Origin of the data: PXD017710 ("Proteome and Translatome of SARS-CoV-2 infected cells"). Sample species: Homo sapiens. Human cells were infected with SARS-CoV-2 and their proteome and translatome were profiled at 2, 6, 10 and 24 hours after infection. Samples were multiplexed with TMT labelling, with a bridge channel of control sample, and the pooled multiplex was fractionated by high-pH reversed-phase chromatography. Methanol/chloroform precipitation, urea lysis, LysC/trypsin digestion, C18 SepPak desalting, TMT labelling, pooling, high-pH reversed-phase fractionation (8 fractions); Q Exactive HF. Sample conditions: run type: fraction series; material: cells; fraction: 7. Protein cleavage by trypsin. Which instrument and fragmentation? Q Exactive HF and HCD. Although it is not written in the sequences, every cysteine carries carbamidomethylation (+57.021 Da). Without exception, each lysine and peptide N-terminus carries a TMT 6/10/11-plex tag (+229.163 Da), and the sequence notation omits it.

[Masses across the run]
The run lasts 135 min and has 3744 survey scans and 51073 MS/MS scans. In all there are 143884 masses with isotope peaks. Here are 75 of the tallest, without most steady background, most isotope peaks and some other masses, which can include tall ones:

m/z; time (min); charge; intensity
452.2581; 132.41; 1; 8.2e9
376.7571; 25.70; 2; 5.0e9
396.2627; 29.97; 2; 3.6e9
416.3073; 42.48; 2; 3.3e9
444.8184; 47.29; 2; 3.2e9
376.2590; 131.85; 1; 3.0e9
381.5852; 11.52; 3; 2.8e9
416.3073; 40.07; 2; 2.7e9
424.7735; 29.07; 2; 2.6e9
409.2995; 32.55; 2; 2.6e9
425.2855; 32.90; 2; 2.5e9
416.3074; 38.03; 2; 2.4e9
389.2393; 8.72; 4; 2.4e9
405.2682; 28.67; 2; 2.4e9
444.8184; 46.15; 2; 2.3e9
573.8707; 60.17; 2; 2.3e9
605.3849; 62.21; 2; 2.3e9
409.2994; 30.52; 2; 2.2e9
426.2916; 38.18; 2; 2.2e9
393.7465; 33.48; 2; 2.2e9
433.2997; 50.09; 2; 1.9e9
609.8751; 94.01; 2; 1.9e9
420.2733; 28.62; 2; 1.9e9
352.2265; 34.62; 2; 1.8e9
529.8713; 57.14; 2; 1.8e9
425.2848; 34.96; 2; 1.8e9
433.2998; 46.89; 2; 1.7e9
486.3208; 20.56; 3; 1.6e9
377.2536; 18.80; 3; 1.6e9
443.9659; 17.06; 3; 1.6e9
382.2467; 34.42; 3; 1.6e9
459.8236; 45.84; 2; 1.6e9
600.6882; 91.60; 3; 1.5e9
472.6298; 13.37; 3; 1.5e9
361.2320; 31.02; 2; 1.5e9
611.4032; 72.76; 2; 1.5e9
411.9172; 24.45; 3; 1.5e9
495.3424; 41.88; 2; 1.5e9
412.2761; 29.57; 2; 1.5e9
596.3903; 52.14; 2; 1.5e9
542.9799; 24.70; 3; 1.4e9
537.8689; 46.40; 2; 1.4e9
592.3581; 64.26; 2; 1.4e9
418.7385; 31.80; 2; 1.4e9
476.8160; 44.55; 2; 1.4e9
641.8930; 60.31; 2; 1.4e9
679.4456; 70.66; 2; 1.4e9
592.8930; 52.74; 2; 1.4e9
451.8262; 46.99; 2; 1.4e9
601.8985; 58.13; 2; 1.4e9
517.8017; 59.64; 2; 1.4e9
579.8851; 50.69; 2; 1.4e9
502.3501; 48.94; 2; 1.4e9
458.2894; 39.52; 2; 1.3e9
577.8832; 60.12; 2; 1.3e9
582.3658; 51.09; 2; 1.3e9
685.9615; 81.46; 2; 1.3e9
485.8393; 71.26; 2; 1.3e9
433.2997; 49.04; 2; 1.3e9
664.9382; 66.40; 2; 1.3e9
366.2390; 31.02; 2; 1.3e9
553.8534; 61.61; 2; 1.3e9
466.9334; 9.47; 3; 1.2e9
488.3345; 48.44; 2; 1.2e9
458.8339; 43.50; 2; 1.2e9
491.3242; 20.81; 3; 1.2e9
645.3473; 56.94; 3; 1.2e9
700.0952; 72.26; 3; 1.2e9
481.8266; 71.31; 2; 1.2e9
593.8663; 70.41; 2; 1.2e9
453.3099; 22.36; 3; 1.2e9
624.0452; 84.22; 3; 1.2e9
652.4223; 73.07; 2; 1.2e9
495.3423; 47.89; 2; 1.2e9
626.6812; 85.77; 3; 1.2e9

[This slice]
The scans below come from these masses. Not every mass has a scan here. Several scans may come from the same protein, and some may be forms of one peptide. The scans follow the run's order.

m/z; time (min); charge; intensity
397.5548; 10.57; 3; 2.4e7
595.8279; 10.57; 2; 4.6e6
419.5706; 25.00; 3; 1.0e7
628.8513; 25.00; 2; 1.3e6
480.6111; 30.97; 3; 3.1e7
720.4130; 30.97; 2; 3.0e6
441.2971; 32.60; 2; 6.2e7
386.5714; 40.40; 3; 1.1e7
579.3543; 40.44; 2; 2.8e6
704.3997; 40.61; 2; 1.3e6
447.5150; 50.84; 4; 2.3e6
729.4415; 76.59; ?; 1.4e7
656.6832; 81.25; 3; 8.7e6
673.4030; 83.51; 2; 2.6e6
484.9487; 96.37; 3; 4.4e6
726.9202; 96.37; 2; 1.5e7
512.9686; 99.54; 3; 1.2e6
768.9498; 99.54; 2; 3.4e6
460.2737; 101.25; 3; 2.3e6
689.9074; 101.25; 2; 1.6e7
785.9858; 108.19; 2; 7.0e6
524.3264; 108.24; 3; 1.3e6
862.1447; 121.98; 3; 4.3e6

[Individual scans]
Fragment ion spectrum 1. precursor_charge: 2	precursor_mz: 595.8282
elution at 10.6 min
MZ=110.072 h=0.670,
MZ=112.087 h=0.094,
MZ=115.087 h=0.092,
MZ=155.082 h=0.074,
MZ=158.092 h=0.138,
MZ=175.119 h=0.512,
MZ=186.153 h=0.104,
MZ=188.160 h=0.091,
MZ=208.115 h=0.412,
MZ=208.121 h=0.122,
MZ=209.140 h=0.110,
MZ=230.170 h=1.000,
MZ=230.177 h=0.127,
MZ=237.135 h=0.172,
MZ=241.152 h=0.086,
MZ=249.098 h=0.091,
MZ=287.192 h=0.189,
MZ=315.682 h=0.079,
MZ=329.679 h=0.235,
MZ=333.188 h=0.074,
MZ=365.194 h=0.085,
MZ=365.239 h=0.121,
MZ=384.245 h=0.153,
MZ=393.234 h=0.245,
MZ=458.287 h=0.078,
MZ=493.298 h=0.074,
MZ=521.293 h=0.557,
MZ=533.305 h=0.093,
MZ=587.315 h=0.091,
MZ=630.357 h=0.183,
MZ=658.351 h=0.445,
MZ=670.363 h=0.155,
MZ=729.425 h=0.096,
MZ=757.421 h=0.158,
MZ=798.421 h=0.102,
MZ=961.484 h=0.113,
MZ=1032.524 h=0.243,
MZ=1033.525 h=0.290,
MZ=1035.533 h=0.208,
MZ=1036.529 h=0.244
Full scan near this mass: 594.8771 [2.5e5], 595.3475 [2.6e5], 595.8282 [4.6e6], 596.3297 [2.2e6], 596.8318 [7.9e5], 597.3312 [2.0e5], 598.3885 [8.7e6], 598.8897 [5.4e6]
Fragment assignments:
- 175.119: y1 +R
- 333.188: y3 +GT
- 533.305: y5 +VT
- 670.363: y6 +H
- 798.421: y7 +Q
- 393.234: b1 +Y
- 521.293: b2 +Q
- 658.351: b3 +H
- 757.421: b4 +V
- 158.092: y1-17
- 365.239: a1
- 493.298: a2
- 630.357: a3
- 729.425: a4
- 587.315: prec-17(2+)
- 209.140: int HV-28
- 237.135: int HV
- 365.194: int QHV
- 110.072: immonium H
- 112.087: immonium R-17
- 230.170: cleaved tag
Match: YQHVTGTR
ID confidence: 99%
Source protein: Mitochondrial intermediate peptidase (MIPEP, Q99797)

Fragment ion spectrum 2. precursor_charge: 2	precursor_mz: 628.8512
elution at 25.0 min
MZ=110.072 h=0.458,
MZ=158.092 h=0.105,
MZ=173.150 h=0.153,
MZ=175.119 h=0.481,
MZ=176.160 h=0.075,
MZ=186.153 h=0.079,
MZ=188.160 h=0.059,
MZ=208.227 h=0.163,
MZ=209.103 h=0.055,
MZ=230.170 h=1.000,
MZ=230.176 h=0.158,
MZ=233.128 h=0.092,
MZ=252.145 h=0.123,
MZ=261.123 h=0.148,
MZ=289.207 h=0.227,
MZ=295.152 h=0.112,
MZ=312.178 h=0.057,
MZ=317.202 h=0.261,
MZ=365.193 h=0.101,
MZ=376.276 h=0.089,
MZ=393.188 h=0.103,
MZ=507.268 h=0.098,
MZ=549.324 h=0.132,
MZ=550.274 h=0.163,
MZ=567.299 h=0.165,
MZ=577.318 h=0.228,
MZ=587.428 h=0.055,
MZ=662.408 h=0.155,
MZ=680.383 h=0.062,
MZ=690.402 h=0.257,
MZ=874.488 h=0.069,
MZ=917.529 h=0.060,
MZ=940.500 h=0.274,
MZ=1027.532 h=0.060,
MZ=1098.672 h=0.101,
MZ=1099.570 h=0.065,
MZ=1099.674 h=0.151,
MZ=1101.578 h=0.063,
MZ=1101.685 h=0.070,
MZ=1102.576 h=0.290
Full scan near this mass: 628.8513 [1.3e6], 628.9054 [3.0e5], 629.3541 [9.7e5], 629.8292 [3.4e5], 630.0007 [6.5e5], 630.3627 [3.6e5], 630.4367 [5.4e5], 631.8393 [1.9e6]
Fragment assignments:
- 175.119: y1 +R
- 312.178: y2 +H
- 567.299: y5 +PSA
- 680.383: y6 +L
- 940.500: y8 +PY
- 317.202: b1 +S
- 577.318: b3 +PY
- 690.402: b4 +L
- 874.488: b6 +PS
- 158.092: y1-17
- 295.152: y2-17
- 550.274: y5-17
- 289.207: a1
- 549.324: a3
- 662.408: a4
- 209.103: int AH
- 233.128: int PY-28
- 261.123: int PY
- 393.188: int PSAH
- 110.072: immonium H
- 230.170: cleaved tag
Match: SPYLPSAHR
ID confidence: 99%
Source protein: Tubulin gamma-1 chain (TUBG1, P23258) (or a close relative)

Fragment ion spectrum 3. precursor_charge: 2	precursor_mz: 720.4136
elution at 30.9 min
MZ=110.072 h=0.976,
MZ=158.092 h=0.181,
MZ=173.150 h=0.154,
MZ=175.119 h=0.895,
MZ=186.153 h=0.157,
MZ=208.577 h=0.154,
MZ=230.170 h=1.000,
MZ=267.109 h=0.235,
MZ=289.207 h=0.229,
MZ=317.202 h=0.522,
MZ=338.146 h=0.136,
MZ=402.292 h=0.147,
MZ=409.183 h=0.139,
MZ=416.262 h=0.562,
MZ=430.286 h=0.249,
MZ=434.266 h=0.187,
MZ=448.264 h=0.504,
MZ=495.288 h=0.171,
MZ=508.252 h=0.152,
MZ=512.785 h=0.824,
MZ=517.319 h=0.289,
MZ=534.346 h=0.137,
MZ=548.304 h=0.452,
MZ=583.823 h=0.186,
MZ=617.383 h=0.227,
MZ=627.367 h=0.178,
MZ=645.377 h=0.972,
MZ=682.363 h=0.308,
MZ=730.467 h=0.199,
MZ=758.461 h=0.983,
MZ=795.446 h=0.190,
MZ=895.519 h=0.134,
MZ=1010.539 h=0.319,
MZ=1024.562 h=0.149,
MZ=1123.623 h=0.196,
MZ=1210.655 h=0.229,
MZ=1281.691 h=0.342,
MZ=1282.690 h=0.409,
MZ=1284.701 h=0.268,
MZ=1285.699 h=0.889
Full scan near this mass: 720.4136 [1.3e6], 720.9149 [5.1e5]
Fragment assignments:
- 175.119: y1 +R
- 416.262: y4 +AAV
- 682.363: y6 +HE
- 795.446: y7 +I
- 1010.539: y9 +SQ
- 1123.623: y10 +L
- 317.202: b1 +S
- 430.286: b2 +L
- 517.319: b3 +S
- 645.377: b4 +Q
- 758.461: b5 +I
- 895.519: b6 +H
- 448.264: b6(2+)
- 1024.562: b7 +E
- 512.785: b7(2+)
- 548.304: b8(2+) +A
- 583.823: b9(2+) +A
- 158.092: y1-17
- 627.367: b4-18
- 289.207: a1
- 402.292: a2
- 617.383: a4
- 730.467: a5
- 267.109: int HE
- 338.146: int HEA
- 409.183: int HEAA
- 508.252: int QIHE
- 110.072: immonium H
- 230.170: cleaved tag
Match: SLSQIHEAAVR
ID confidence: 99%
Source protein: Myoferlin (MYOF, Q9NZM1)

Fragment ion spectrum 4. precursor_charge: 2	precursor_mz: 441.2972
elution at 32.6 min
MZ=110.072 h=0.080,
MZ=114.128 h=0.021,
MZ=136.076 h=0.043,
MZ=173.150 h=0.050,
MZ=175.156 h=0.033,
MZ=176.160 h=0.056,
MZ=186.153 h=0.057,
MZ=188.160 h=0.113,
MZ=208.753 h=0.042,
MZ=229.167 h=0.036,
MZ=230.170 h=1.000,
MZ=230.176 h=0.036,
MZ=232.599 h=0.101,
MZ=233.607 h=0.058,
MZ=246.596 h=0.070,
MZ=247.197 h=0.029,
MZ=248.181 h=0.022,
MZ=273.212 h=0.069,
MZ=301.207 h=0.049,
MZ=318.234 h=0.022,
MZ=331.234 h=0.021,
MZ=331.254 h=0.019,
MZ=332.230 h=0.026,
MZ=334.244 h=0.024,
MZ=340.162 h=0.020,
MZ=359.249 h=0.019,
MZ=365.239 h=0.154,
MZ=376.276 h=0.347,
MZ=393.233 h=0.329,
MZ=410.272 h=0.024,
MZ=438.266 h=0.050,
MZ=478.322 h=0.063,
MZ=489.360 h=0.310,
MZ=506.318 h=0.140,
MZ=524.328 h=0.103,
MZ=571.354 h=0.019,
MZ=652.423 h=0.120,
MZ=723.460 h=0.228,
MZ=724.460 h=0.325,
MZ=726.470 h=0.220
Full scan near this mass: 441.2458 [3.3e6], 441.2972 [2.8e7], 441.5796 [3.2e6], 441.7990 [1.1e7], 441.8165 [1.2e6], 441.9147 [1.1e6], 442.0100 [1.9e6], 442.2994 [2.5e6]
Fragment assignments: none made
Match: unassigned

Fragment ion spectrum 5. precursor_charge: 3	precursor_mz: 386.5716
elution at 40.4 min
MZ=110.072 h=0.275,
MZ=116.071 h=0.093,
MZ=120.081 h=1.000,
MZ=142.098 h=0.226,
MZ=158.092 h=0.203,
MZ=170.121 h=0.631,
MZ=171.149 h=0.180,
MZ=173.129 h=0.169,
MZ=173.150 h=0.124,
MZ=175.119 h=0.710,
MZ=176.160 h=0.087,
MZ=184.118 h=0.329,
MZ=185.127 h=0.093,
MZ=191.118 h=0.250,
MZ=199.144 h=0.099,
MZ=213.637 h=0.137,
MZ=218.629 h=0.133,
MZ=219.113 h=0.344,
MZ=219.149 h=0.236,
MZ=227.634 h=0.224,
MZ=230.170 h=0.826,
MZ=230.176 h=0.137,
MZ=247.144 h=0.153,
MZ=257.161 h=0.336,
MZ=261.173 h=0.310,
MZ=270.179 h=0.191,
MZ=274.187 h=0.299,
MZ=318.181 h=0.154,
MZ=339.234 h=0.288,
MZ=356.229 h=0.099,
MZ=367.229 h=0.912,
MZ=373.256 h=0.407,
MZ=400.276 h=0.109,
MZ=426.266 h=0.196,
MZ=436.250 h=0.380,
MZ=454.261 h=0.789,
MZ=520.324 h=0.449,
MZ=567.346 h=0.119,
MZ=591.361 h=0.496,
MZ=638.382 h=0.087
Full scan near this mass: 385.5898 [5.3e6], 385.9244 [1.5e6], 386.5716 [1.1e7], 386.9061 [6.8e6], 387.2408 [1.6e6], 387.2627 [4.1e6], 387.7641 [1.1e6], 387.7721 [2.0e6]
Fragment assignments:
- 175.119: y1 +R
- 274.187: y2 +V
- 373.256: y3 +V
- 520.324: y4 +F
- 591.361: y5 +A
- 367.229: b1 +H
- 184.118: b1(2+)
- 454.261: b2 +S
- 227.634: b2(2+)
- 567.346: b3 +L
- 638.382: b4 +A
- 158.092: y1-17
- 257.161: y2-17
- 356.229: y3-17
- 436.250: b2-18
- 218.629: b2-18(2+)
- 339.234: a1
- 426.266: a2
- 171.149: int VV-28
- 185.127: int LA
- 191.118: int AF-28
- 199.144: int VV
- 219.113: int AF
- 219.149: int FV-28
- 247.144: int FV
- 318.181: int AFV
- 110.072: immonium H
- 120.081: immonium F
- 230.170: cleaved tag
Match: HSLAFVVR
ID confidence: 99%
Source protein: Ribosomal protein uL30-like (RPL7L1, Q6DKI1)

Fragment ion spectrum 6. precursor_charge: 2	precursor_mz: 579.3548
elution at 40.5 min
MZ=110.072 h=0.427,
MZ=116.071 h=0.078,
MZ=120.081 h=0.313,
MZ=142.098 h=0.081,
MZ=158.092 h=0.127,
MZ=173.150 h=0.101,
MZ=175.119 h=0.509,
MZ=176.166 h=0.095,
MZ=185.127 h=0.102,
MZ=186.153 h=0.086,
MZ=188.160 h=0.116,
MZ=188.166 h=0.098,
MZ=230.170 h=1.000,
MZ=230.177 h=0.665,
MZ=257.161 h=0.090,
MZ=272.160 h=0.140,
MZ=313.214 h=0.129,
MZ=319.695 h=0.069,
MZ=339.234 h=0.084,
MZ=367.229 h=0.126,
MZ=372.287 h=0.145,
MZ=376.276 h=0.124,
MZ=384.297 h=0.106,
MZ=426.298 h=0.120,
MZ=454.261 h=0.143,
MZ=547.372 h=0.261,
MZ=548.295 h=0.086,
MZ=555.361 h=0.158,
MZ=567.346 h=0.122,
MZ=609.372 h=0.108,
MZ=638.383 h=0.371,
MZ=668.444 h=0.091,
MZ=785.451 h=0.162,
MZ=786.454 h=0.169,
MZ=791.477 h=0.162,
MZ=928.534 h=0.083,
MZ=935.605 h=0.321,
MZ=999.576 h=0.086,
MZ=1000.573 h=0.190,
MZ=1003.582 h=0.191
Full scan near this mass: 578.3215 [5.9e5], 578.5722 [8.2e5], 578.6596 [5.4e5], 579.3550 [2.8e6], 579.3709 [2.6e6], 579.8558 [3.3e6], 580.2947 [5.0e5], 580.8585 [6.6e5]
The same neutral mass as scan 5, at another charge and at about the same time. Shared peaks include that scan's b1, b2, b3, b4 and y1.
Fragment assignments:
- 175.119: y1 +R
- 791.477: y7
- 367.229: b1 +H
- 454.261: b2 +S
- 567.346: b3 +L
- 638.383: b4 +A
- 319.695: b4(2+)
- 785.451: b5 +F
- 158.092: y1-17
- 257.161: y2-17
- 339.234: a1
- 272.160: int SLA
- 110.072: immonium H
- 120.081: immonium F
- 230.170: cleaved tag
Match: HSLAFVVR
ID confidence: 99%
Source protein: Ribosomal protein uL30-like (RPL7L1, Q6DKI1)

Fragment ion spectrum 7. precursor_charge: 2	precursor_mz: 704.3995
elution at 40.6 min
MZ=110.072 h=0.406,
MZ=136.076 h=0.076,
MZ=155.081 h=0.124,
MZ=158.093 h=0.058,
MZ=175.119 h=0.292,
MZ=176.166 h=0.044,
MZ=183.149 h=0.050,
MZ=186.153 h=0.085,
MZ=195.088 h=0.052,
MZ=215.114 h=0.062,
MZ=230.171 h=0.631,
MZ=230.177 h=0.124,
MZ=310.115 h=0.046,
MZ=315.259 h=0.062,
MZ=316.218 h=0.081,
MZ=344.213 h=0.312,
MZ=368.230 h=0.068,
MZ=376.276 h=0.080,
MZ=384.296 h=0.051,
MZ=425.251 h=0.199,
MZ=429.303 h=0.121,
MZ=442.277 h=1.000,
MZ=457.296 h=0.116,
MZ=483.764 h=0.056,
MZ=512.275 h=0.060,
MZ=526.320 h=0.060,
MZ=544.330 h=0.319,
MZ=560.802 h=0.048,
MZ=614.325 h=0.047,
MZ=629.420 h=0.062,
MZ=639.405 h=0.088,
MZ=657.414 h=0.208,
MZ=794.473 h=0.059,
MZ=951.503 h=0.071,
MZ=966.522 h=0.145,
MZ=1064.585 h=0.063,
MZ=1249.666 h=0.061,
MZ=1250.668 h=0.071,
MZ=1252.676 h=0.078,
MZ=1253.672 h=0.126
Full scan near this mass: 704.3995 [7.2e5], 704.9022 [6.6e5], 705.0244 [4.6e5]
Fragment assignments:
- 175.119: y1 +R
- 442.277: y4 +GPL
- 614.325: y6 +GD
- 951.503: y9 +SLH
- 1064.585: y10 +I
- 344.213: b1 +N
- 457.296: b2 +I
- 544.330: b3 +S
- 657.414: b4 +L
- 794.473: b5 +H
- 966.522: b7 +GD
- 483.764: b7(2+)
- 512.275: b8(2+) +G
- 560.802: b9(2+) +P
- 158.093: y1-17
- 368.230: y3-17
- 425.251: y4-17
- 526.320: b3-18
- 639.405: b4-18
- 316.218: a1
- 429.303: a2
- 629.420: a4
- 155.081: int GP
- 195.088: int HG
- 310.115: int HGD
- 110.072: immonium H
- 230.171: cleaved tag
Match: NISLHGDGPLR
ID confidence: 99%
Source protein: Proline-, glutamic acid- and leucine-rich protein 1 (PELP1, Q8IZL8)

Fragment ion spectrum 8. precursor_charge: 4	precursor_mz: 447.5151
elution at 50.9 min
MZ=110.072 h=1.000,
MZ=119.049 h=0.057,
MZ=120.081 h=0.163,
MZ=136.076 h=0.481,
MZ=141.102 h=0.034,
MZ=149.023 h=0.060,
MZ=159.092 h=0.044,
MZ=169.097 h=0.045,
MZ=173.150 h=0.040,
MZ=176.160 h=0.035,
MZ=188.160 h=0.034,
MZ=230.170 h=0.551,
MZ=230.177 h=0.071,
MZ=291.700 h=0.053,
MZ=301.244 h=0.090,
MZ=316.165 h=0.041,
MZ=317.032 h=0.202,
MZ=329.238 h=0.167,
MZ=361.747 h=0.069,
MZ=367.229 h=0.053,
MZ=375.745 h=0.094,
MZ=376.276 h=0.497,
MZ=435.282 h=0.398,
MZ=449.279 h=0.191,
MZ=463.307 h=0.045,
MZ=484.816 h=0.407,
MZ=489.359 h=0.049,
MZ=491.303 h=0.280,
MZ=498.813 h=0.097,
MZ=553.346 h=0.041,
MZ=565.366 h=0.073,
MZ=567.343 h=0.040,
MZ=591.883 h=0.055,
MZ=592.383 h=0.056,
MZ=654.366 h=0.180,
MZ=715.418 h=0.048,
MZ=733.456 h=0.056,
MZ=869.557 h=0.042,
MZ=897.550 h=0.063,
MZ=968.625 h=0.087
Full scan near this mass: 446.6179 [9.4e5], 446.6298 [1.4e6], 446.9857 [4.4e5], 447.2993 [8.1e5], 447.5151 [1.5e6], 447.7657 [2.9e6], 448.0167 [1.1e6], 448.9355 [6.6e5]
Fragment assignments:
- 376.276: y1 +K
- 491.303: y2 +D
- 654.366: y3 +Y
- 329.238: b1 +V
- 291.700: b3(2+) +PR
- 375.745: b5(2+) +PA
- 897.550: b6 +F
- 449.279: b6(2+)
- 498.813: b7(2+) +V
- 567.343: b8(2+) +H
- 565.366: b3-17
- 733.456: b5-17
- 367.229: b5-17(2+)
- 301.244: a1
- 869.557: a6
- 141.102: int PA-28
- 169.097: int PA
- 316.165: int PAF
- 110.072: immonium H
- 120.081: immonium F
- 136.076: immonium Y
- 230.170: cleaved tag
Match: VPRPAFVHYDK
ID confidence: 99%
Source protein: Proline-, glutamic acid- and leucine-rich protein 1 (PELP1, Q8IZL8)

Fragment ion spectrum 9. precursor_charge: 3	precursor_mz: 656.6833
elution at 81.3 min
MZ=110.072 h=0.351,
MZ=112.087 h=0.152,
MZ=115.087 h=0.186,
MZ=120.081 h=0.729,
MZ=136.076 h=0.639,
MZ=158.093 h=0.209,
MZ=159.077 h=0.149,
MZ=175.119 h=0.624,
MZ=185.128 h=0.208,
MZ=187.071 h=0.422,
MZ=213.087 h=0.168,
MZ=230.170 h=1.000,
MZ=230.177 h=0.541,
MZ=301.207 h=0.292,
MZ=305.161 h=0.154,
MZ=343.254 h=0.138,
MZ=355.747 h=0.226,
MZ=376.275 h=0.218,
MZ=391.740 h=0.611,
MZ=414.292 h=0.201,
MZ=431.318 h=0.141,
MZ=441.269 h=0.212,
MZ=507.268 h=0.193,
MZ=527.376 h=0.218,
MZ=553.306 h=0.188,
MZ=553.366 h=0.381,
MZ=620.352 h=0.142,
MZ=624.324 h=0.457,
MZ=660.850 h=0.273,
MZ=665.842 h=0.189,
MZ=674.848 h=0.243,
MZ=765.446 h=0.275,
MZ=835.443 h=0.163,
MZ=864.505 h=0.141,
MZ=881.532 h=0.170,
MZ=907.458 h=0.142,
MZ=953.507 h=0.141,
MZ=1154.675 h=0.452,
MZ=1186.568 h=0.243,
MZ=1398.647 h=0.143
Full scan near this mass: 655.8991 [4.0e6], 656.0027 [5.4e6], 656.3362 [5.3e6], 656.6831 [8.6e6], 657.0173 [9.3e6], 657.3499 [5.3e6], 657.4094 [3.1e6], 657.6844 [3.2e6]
Fragment assignments:
- 175.119: y1 +R
- 507.268: y4 +ANF
- 620.352: y5 +L
- 835.443: y7 +NT
- 1186.568: y10 +MGY
- 1398.647: y12 +PD
- 301.207: b1 +A
- 414.292: b2 +L
- 391.740: b5(2+) +RPD
- 624.324: b9(2+)
- 674.848: b10(2+) +T
- 158.093: y1-17
- 305.161: y2-17
- 553.366: b3-17
- 765.446: b5-17
- 953.507: b7-17
- 665.842: b10-18(2+)
- 185.128: int LA
- 213.087: int PD
- 112.087: immonium R-17
- 120.081: immonium F
- 136.076: immonium Y
- 230.170: cleaved tag
Match: ALRPDMGYNTLANFR
ID confidence: 99%
Source protein: Serine/threonine-protein kinase Nek7 (NEK7, Q8TDX7)

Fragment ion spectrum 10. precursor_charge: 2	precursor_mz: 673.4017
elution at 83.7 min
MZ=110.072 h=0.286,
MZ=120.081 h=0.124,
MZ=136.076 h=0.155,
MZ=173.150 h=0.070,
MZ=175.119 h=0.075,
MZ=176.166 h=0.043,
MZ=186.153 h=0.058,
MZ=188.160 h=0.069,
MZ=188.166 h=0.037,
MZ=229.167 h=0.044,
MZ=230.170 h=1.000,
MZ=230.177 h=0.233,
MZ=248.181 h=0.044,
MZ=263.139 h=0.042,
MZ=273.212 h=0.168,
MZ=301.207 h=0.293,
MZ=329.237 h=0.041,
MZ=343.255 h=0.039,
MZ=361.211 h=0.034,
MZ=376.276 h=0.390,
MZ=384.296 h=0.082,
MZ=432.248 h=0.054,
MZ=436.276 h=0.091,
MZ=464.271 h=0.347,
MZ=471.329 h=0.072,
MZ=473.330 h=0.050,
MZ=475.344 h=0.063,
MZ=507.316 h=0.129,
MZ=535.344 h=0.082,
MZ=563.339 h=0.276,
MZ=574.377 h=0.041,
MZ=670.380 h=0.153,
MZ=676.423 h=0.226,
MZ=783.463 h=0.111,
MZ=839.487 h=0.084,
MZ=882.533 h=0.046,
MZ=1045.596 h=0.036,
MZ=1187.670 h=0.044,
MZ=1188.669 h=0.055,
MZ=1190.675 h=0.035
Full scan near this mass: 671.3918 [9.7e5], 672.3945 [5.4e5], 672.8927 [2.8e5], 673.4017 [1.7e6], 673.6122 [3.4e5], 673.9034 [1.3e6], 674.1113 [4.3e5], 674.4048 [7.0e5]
Fragment assignments:
- 376.276: y1 +K
- 507.316: y2 +M
- 670.380: y3 +Y
- 783.463: y4 +L
- 882.533: y5 +V
- 1045.596: y6 +Y
- 301.207: b1 +A
- 464.271: b2 +Y
- 563.339: b3 +V
- 676.423: b4 +L
- 839.487: b5 +Y
- 273.212: a1
- 436.276: a2
- 535.344: a3
- 263.139: int YV
- 136.076: immonium Y
- 230.170: cleaved tag
Match: AYVLYMK
ID confidence: 99%
Source protein: Ubiquitin carboxyl-terminal hydrolase 8 (USP8, P40818)

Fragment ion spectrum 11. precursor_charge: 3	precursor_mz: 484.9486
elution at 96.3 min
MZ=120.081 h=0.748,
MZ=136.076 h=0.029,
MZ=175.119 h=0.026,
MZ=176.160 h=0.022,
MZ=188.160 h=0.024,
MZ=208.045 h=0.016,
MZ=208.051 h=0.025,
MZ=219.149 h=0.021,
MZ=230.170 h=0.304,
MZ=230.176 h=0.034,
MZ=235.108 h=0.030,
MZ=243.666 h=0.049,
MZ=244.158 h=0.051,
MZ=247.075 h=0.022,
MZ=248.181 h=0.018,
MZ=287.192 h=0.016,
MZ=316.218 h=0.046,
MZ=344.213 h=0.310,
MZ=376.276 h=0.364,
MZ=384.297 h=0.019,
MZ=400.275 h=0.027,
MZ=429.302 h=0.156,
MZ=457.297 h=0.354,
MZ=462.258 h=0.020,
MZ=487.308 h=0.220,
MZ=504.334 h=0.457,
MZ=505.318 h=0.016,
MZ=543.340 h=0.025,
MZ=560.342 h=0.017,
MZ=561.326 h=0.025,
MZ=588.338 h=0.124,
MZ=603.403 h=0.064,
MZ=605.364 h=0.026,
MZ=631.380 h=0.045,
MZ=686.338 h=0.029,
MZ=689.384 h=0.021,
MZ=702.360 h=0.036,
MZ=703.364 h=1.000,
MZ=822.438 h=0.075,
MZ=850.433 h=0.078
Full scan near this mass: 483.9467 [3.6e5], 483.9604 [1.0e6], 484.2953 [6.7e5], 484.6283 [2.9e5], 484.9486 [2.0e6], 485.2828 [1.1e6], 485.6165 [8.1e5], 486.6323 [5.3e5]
Fragment assignments:
- 376.276: y1 +K
- 504.334: y2 +Q
- 603.403: y3 +V
- 344.213: b1 +N
- 457.297: b2 +I
- 588.338: b3 +M
- 703.364: b4 +D
- 850.433: b5 +F
- 487.308: y2-17
- 244.158: y2-17(2+)
- 686.338: b4-17
- 316.218: a1
- 429.302: a2
- 560.342: a3
- 822.438: a5
- 247.075: int MD
- 120.081: immonium F
- 230.170: cleaved tag
Match: NIMDFVQK
ID confidence: 99%
Source protein: Tetraspanin-15 (TSPAN15, O95858)

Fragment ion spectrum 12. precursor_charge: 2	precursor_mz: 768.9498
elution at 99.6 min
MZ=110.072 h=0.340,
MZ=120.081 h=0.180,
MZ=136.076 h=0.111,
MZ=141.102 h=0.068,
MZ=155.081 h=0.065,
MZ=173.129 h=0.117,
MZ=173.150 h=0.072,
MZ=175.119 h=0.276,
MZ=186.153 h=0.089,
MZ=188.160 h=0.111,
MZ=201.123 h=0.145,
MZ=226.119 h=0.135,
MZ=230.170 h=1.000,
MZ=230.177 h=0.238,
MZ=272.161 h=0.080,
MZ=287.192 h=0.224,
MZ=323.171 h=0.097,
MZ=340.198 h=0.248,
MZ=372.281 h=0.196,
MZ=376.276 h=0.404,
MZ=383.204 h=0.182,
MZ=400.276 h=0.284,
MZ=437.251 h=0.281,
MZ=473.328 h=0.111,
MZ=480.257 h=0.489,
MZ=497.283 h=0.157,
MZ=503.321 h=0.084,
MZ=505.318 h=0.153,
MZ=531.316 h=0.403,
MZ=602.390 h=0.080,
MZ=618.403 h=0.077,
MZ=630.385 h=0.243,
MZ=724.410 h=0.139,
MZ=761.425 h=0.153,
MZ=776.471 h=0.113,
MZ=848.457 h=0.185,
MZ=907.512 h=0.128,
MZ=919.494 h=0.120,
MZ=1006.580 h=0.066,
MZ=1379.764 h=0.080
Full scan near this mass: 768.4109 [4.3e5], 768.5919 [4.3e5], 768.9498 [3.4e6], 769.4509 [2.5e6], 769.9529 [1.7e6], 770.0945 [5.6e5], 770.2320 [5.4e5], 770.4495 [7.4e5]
Fragment assignments:
- 376.276: y1 +K
- 505.318: y2 +E
- 618.403: y3 +I
- 776.471: y5 +SA
- 907.512: y6 +M
- 1006.580: y7 +V
- 287.192: b1 +G
- 400.276: b2 +L
- 531.316: b3 +M
- 630.385: b4 +V
- 761.425: b5 +M
- 848.457: b6 +S
- 919.494: b7 +A
- 372.281: a2
- 503.321: a3
- 602.390: a4
- 272.161: int SAI
- 230.170: cleaved tag
Match: GLMVMSAIEK
ID confidence: 99%
Source protein: Iron-sulfur cluster transfer protein NUBPL (NUBPL, Q8TB37)

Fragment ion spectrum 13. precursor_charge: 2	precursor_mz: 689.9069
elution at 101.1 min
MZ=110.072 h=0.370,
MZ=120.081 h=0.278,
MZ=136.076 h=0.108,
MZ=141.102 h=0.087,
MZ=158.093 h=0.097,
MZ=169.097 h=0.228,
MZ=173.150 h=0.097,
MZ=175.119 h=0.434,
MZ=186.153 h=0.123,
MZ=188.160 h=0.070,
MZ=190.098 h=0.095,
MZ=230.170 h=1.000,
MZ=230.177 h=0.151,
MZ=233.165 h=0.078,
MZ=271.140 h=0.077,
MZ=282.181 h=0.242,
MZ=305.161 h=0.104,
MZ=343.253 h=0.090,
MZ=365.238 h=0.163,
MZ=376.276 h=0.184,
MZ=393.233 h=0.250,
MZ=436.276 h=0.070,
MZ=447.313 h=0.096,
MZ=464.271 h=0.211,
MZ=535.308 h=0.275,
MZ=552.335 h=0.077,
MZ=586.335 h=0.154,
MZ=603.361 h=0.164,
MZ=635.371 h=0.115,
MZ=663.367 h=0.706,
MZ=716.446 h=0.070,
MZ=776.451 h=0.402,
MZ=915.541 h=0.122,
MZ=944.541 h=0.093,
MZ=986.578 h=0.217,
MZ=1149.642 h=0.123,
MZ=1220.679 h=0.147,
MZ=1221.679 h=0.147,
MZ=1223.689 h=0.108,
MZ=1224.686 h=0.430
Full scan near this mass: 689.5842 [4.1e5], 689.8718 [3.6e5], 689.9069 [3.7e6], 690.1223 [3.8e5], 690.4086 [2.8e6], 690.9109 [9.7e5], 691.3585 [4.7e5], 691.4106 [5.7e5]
Fragment assignments:
- 175.119: y1 +R
- 603.361: y5
- 716.446: y6 +L
- 915.541: y8 +AQ
- 986.578: y9 +A
- 393.233: b1 +Y
- 464.271: b2 +A
- 535.308: b3 +A
- 663.367: b4 +Q
- 776.451: b5 +L
- 944.541: b7 +PA
- 158.093: y1-17
- 305.161: y2-17
- 586.335: y5-17
- 365.238: a1
- 436.276: a2
- 635.371: a4
- 141.102: int PA-28
- 169.097: int PA
- 271.140: int AAQ
- 282.181: int LPA
- 120.081: immonium F
- 136.076: immonium Y
- 230.170: cleaved tag
Match: YAAQLPALFR
ID confidence: 99%
Source protein: Proline-, glutamic acid- and leucine-rich protein 1 (PELP1, Q8IZL8)

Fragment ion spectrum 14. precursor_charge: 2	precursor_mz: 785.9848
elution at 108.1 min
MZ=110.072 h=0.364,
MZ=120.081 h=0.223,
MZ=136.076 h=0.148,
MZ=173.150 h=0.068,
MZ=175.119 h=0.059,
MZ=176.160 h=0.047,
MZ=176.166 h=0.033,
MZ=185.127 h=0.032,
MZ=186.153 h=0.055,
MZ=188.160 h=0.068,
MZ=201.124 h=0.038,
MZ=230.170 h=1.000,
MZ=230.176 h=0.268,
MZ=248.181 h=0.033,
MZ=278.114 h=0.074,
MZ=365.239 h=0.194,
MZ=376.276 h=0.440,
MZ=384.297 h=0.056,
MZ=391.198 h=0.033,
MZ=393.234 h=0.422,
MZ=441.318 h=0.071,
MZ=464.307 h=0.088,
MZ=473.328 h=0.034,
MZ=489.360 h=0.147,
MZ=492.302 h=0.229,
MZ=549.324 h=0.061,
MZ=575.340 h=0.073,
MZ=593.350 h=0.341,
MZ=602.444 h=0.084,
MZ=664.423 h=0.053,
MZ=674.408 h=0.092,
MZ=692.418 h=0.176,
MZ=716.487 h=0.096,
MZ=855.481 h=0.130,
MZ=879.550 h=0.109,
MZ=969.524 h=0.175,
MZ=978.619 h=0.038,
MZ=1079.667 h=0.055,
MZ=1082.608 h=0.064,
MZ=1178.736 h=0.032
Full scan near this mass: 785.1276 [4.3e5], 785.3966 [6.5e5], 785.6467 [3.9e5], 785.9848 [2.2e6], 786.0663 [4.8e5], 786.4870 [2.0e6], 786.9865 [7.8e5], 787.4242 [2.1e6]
Fragment assignments:
- 376.276: y1 +K
- 489.360: y2 +I
- 602.444: y3 +L
- 716.487: y4 +N
- 879.550: y5 +Y
- 978.619: y6 +V
- 1079.667: y7 +T
- 1178.736: y8 +V
- 393.234: b1 +Y
- 492.302: b2 +V
- 593.350: b3 +T
- 692.418: b4 +V
- 855.481: b5 +Y
- 969.524: b6 +N
- 1082.608: b7 +L
- 575.340: b3-18
- 674.408: b4-18
- 365.239: a1
- 464.307: a2
- 664.423: a4
- 201.124: int VT
- 278.114: int YN
- 391.198: int YNL
- 136.076: immonium Y
- 230.170: cleaved tag
Match: YVTVYNLIK
ID confidence: 99%
Source protein: Ubiquitin carboxyl-terminal hydrolase 8 (USP8, P40818)

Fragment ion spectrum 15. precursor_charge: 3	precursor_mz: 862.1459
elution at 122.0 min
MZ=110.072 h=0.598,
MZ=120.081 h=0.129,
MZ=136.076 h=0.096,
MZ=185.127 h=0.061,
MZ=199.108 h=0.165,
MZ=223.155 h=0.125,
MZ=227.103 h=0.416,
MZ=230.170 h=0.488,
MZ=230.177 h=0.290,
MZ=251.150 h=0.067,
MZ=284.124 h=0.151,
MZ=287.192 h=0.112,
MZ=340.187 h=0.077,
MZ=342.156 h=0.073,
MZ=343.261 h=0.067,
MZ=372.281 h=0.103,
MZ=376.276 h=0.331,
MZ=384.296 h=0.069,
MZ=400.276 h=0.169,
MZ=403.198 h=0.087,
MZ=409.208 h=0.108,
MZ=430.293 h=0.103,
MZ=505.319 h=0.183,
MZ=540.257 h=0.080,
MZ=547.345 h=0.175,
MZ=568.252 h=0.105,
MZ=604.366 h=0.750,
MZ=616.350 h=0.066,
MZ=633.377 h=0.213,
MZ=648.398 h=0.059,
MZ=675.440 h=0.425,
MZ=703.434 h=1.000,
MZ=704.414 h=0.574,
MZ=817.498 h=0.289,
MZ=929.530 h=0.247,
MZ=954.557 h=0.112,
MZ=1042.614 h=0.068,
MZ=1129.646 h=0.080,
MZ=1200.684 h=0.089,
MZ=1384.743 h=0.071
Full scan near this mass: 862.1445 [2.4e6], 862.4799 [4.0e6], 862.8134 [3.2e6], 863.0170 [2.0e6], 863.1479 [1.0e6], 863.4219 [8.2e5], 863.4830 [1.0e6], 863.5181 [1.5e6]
Fragment assignments:
- 376.276: y1 +K
- 505.319: y2 +E
- 633.377: y3 +Q
- 704.414: y4 +A
- 817.498: y5 +I
- 954.557: y6 +H
- 1384.743: y10
- 287.192: b1 +G
- 400.276: b2 +L
- 547.345: b3 +F
- 604.366: b4 +G
- 703.434: b5 +V
- 929.530: b7 +PE
- 1042.614: b8 +L
- 1129.646: b9 +S
- 1200.684: b10 +A
- 616.350: y3-17
- 372.281: a2
- 675.440: a5
- 185.127: int IA
- 199.108: int PE-28
- 223.155: int HI-28
- 227.103: int PE
- 251.150: int HI
- 284.124: int PEG
- 340.187: int PEL
- 342.156: int GFH
- 568.252: int PEGFH
- 110.072: immonium H
- 120.081: immonium F
- 230.170: cleaved tag
Match: GLFGVPELSAPEGFHIAQEK
ID confidence: 99%
Source protein: Mitochondrial intermediate peptidase (MIPEP, Q99797)

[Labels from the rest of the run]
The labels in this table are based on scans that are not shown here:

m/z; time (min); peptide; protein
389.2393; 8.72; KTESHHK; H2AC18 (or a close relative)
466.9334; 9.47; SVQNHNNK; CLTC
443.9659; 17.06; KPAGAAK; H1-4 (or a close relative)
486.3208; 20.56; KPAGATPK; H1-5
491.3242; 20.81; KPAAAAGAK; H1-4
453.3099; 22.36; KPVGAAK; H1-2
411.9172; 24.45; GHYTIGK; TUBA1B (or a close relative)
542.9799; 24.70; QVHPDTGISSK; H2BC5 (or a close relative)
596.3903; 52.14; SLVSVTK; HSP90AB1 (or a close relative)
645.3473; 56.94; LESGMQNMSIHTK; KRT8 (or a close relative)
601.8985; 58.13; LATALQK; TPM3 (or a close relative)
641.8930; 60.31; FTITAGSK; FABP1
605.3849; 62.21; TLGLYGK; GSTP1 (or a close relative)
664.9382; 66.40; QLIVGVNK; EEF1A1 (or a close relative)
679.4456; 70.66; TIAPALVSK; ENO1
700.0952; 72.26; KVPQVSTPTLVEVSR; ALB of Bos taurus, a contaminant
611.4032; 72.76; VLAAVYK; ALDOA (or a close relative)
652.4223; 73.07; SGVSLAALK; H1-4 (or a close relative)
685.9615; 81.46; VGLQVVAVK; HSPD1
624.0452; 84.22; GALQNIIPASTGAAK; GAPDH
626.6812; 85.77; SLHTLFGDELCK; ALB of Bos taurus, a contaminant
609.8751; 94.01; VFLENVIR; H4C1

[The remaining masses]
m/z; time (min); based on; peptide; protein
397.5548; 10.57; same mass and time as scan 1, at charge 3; YQHVTGTR; MIPEP
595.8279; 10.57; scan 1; YQHVTGTR; MIPEP
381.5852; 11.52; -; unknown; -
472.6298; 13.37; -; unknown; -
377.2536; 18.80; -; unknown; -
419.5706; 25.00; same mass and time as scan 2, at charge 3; SPYLPSAHR; TUBG1 (or a close relative)
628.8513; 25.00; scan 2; SPYLPSAHR; TUBG1 (or a close relative)
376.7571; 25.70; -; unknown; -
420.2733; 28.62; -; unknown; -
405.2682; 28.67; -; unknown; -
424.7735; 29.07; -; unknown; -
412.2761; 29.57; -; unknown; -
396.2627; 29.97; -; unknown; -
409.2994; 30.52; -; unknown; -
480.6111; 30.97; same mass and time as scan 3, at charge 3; SLSQIHEAAVR; MYOF
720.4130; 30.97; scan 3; SLSQIHEAAVR; MYOF
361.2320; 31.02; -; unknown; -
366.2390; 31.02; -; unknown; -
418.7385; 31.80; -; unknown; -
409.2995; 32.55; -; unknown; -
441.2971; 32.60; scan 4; unknown; -
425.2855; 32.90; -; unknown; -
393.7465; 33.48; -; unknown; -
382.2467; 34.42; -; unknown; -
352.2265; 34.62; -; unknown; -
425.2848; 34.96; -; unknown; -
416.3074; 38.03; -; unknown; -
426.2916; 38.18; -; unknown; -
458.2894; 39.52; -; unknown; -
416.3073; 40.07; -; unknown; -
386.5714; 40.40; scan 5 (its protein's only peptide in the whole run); HSLAFVVR; RPL7L1 (rests on one peptide)
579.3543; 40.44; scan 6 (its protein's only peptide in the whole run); HSLAFVVR; RPL7L1 (rests on one peptide)
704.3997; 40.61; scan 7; NISLHGDGPLR; PELP1
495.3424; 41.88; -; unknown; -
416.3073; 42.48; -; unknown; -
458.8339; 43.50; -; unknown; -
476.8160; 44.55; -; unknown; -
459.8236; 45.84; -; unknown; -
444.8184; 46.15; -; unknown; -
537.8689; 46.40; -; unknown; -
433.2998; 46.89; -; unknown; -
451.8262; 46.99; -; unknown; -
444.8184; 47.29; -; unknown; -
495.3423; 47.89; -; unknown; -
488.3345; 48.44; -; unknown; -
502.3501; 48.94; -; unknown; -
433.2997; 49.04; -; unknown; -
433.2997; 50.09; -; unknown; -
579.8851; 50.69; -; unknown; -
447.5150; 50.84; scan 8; VPRPAFVHYDK; PELP1
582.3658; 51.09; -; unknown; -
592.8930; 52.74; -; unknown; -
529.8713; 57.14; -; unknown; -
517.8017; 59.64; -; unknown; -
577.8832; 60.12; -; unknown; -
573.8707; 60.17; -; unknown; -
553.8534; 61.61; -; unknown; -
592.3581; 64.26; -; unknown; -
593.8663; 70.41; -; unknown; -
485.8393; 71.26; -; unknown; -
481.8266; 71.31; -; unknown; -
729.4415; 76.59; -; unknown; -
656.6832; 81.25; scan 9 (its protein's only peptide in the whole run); ALRPDMGYNTLANFR; NEK7 (rests on one peptide)
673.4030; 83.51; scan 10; AYVLYMK; USP8
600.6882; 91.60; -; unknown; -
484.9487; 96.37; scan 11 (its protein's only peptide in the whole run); NIMDFVQK; TSPAN15 (rests on one peptide)
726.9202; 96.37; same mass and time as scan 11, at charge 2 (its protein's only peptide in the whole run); NIMDFVQK; TSPAN15 (rests on one peptide)
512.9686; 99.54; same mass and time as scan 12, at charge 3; GLMVMSAIEK; NUBPL
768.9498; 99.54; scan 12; GLMVMSAIEK; NUBPL
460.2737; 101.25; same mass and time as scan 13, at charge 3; YAAQLPALFR; PELP1
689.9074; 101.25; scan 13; YAAQLPALFR; PELP1
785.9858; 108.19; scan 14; YVTVYNLIK; USP8
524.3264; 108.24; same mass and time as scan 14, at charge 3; YVTVYNLIK; USP8
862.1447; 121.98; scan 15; GLFGVPELSAPEGFHIAQEK; MIPEP
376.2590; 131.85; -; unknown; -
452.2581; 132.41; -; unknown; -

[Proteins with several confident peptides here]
- Scans 1 and 15: 2 peptides of Mitochondrial intermediate peptidase (MIPEP, Q99797). These scans cover residues 64-83 and 510-517 of its 713 residues.
- Scans 7, 8 and 13: 3 peptides of Proline-, glutamic acid- and leucine-rich protein 1 (PELP1, Q8IZL8). These scans cover residues 161-170, 355-365 and 760-770 of its 1130 residues.
- Scans 10 and 14: 2 peptides of Ubiquitin carboxyl-terminal hydrolase 8 (USP8, P40818). These scans cover residues 59-74 of its 1118 residues.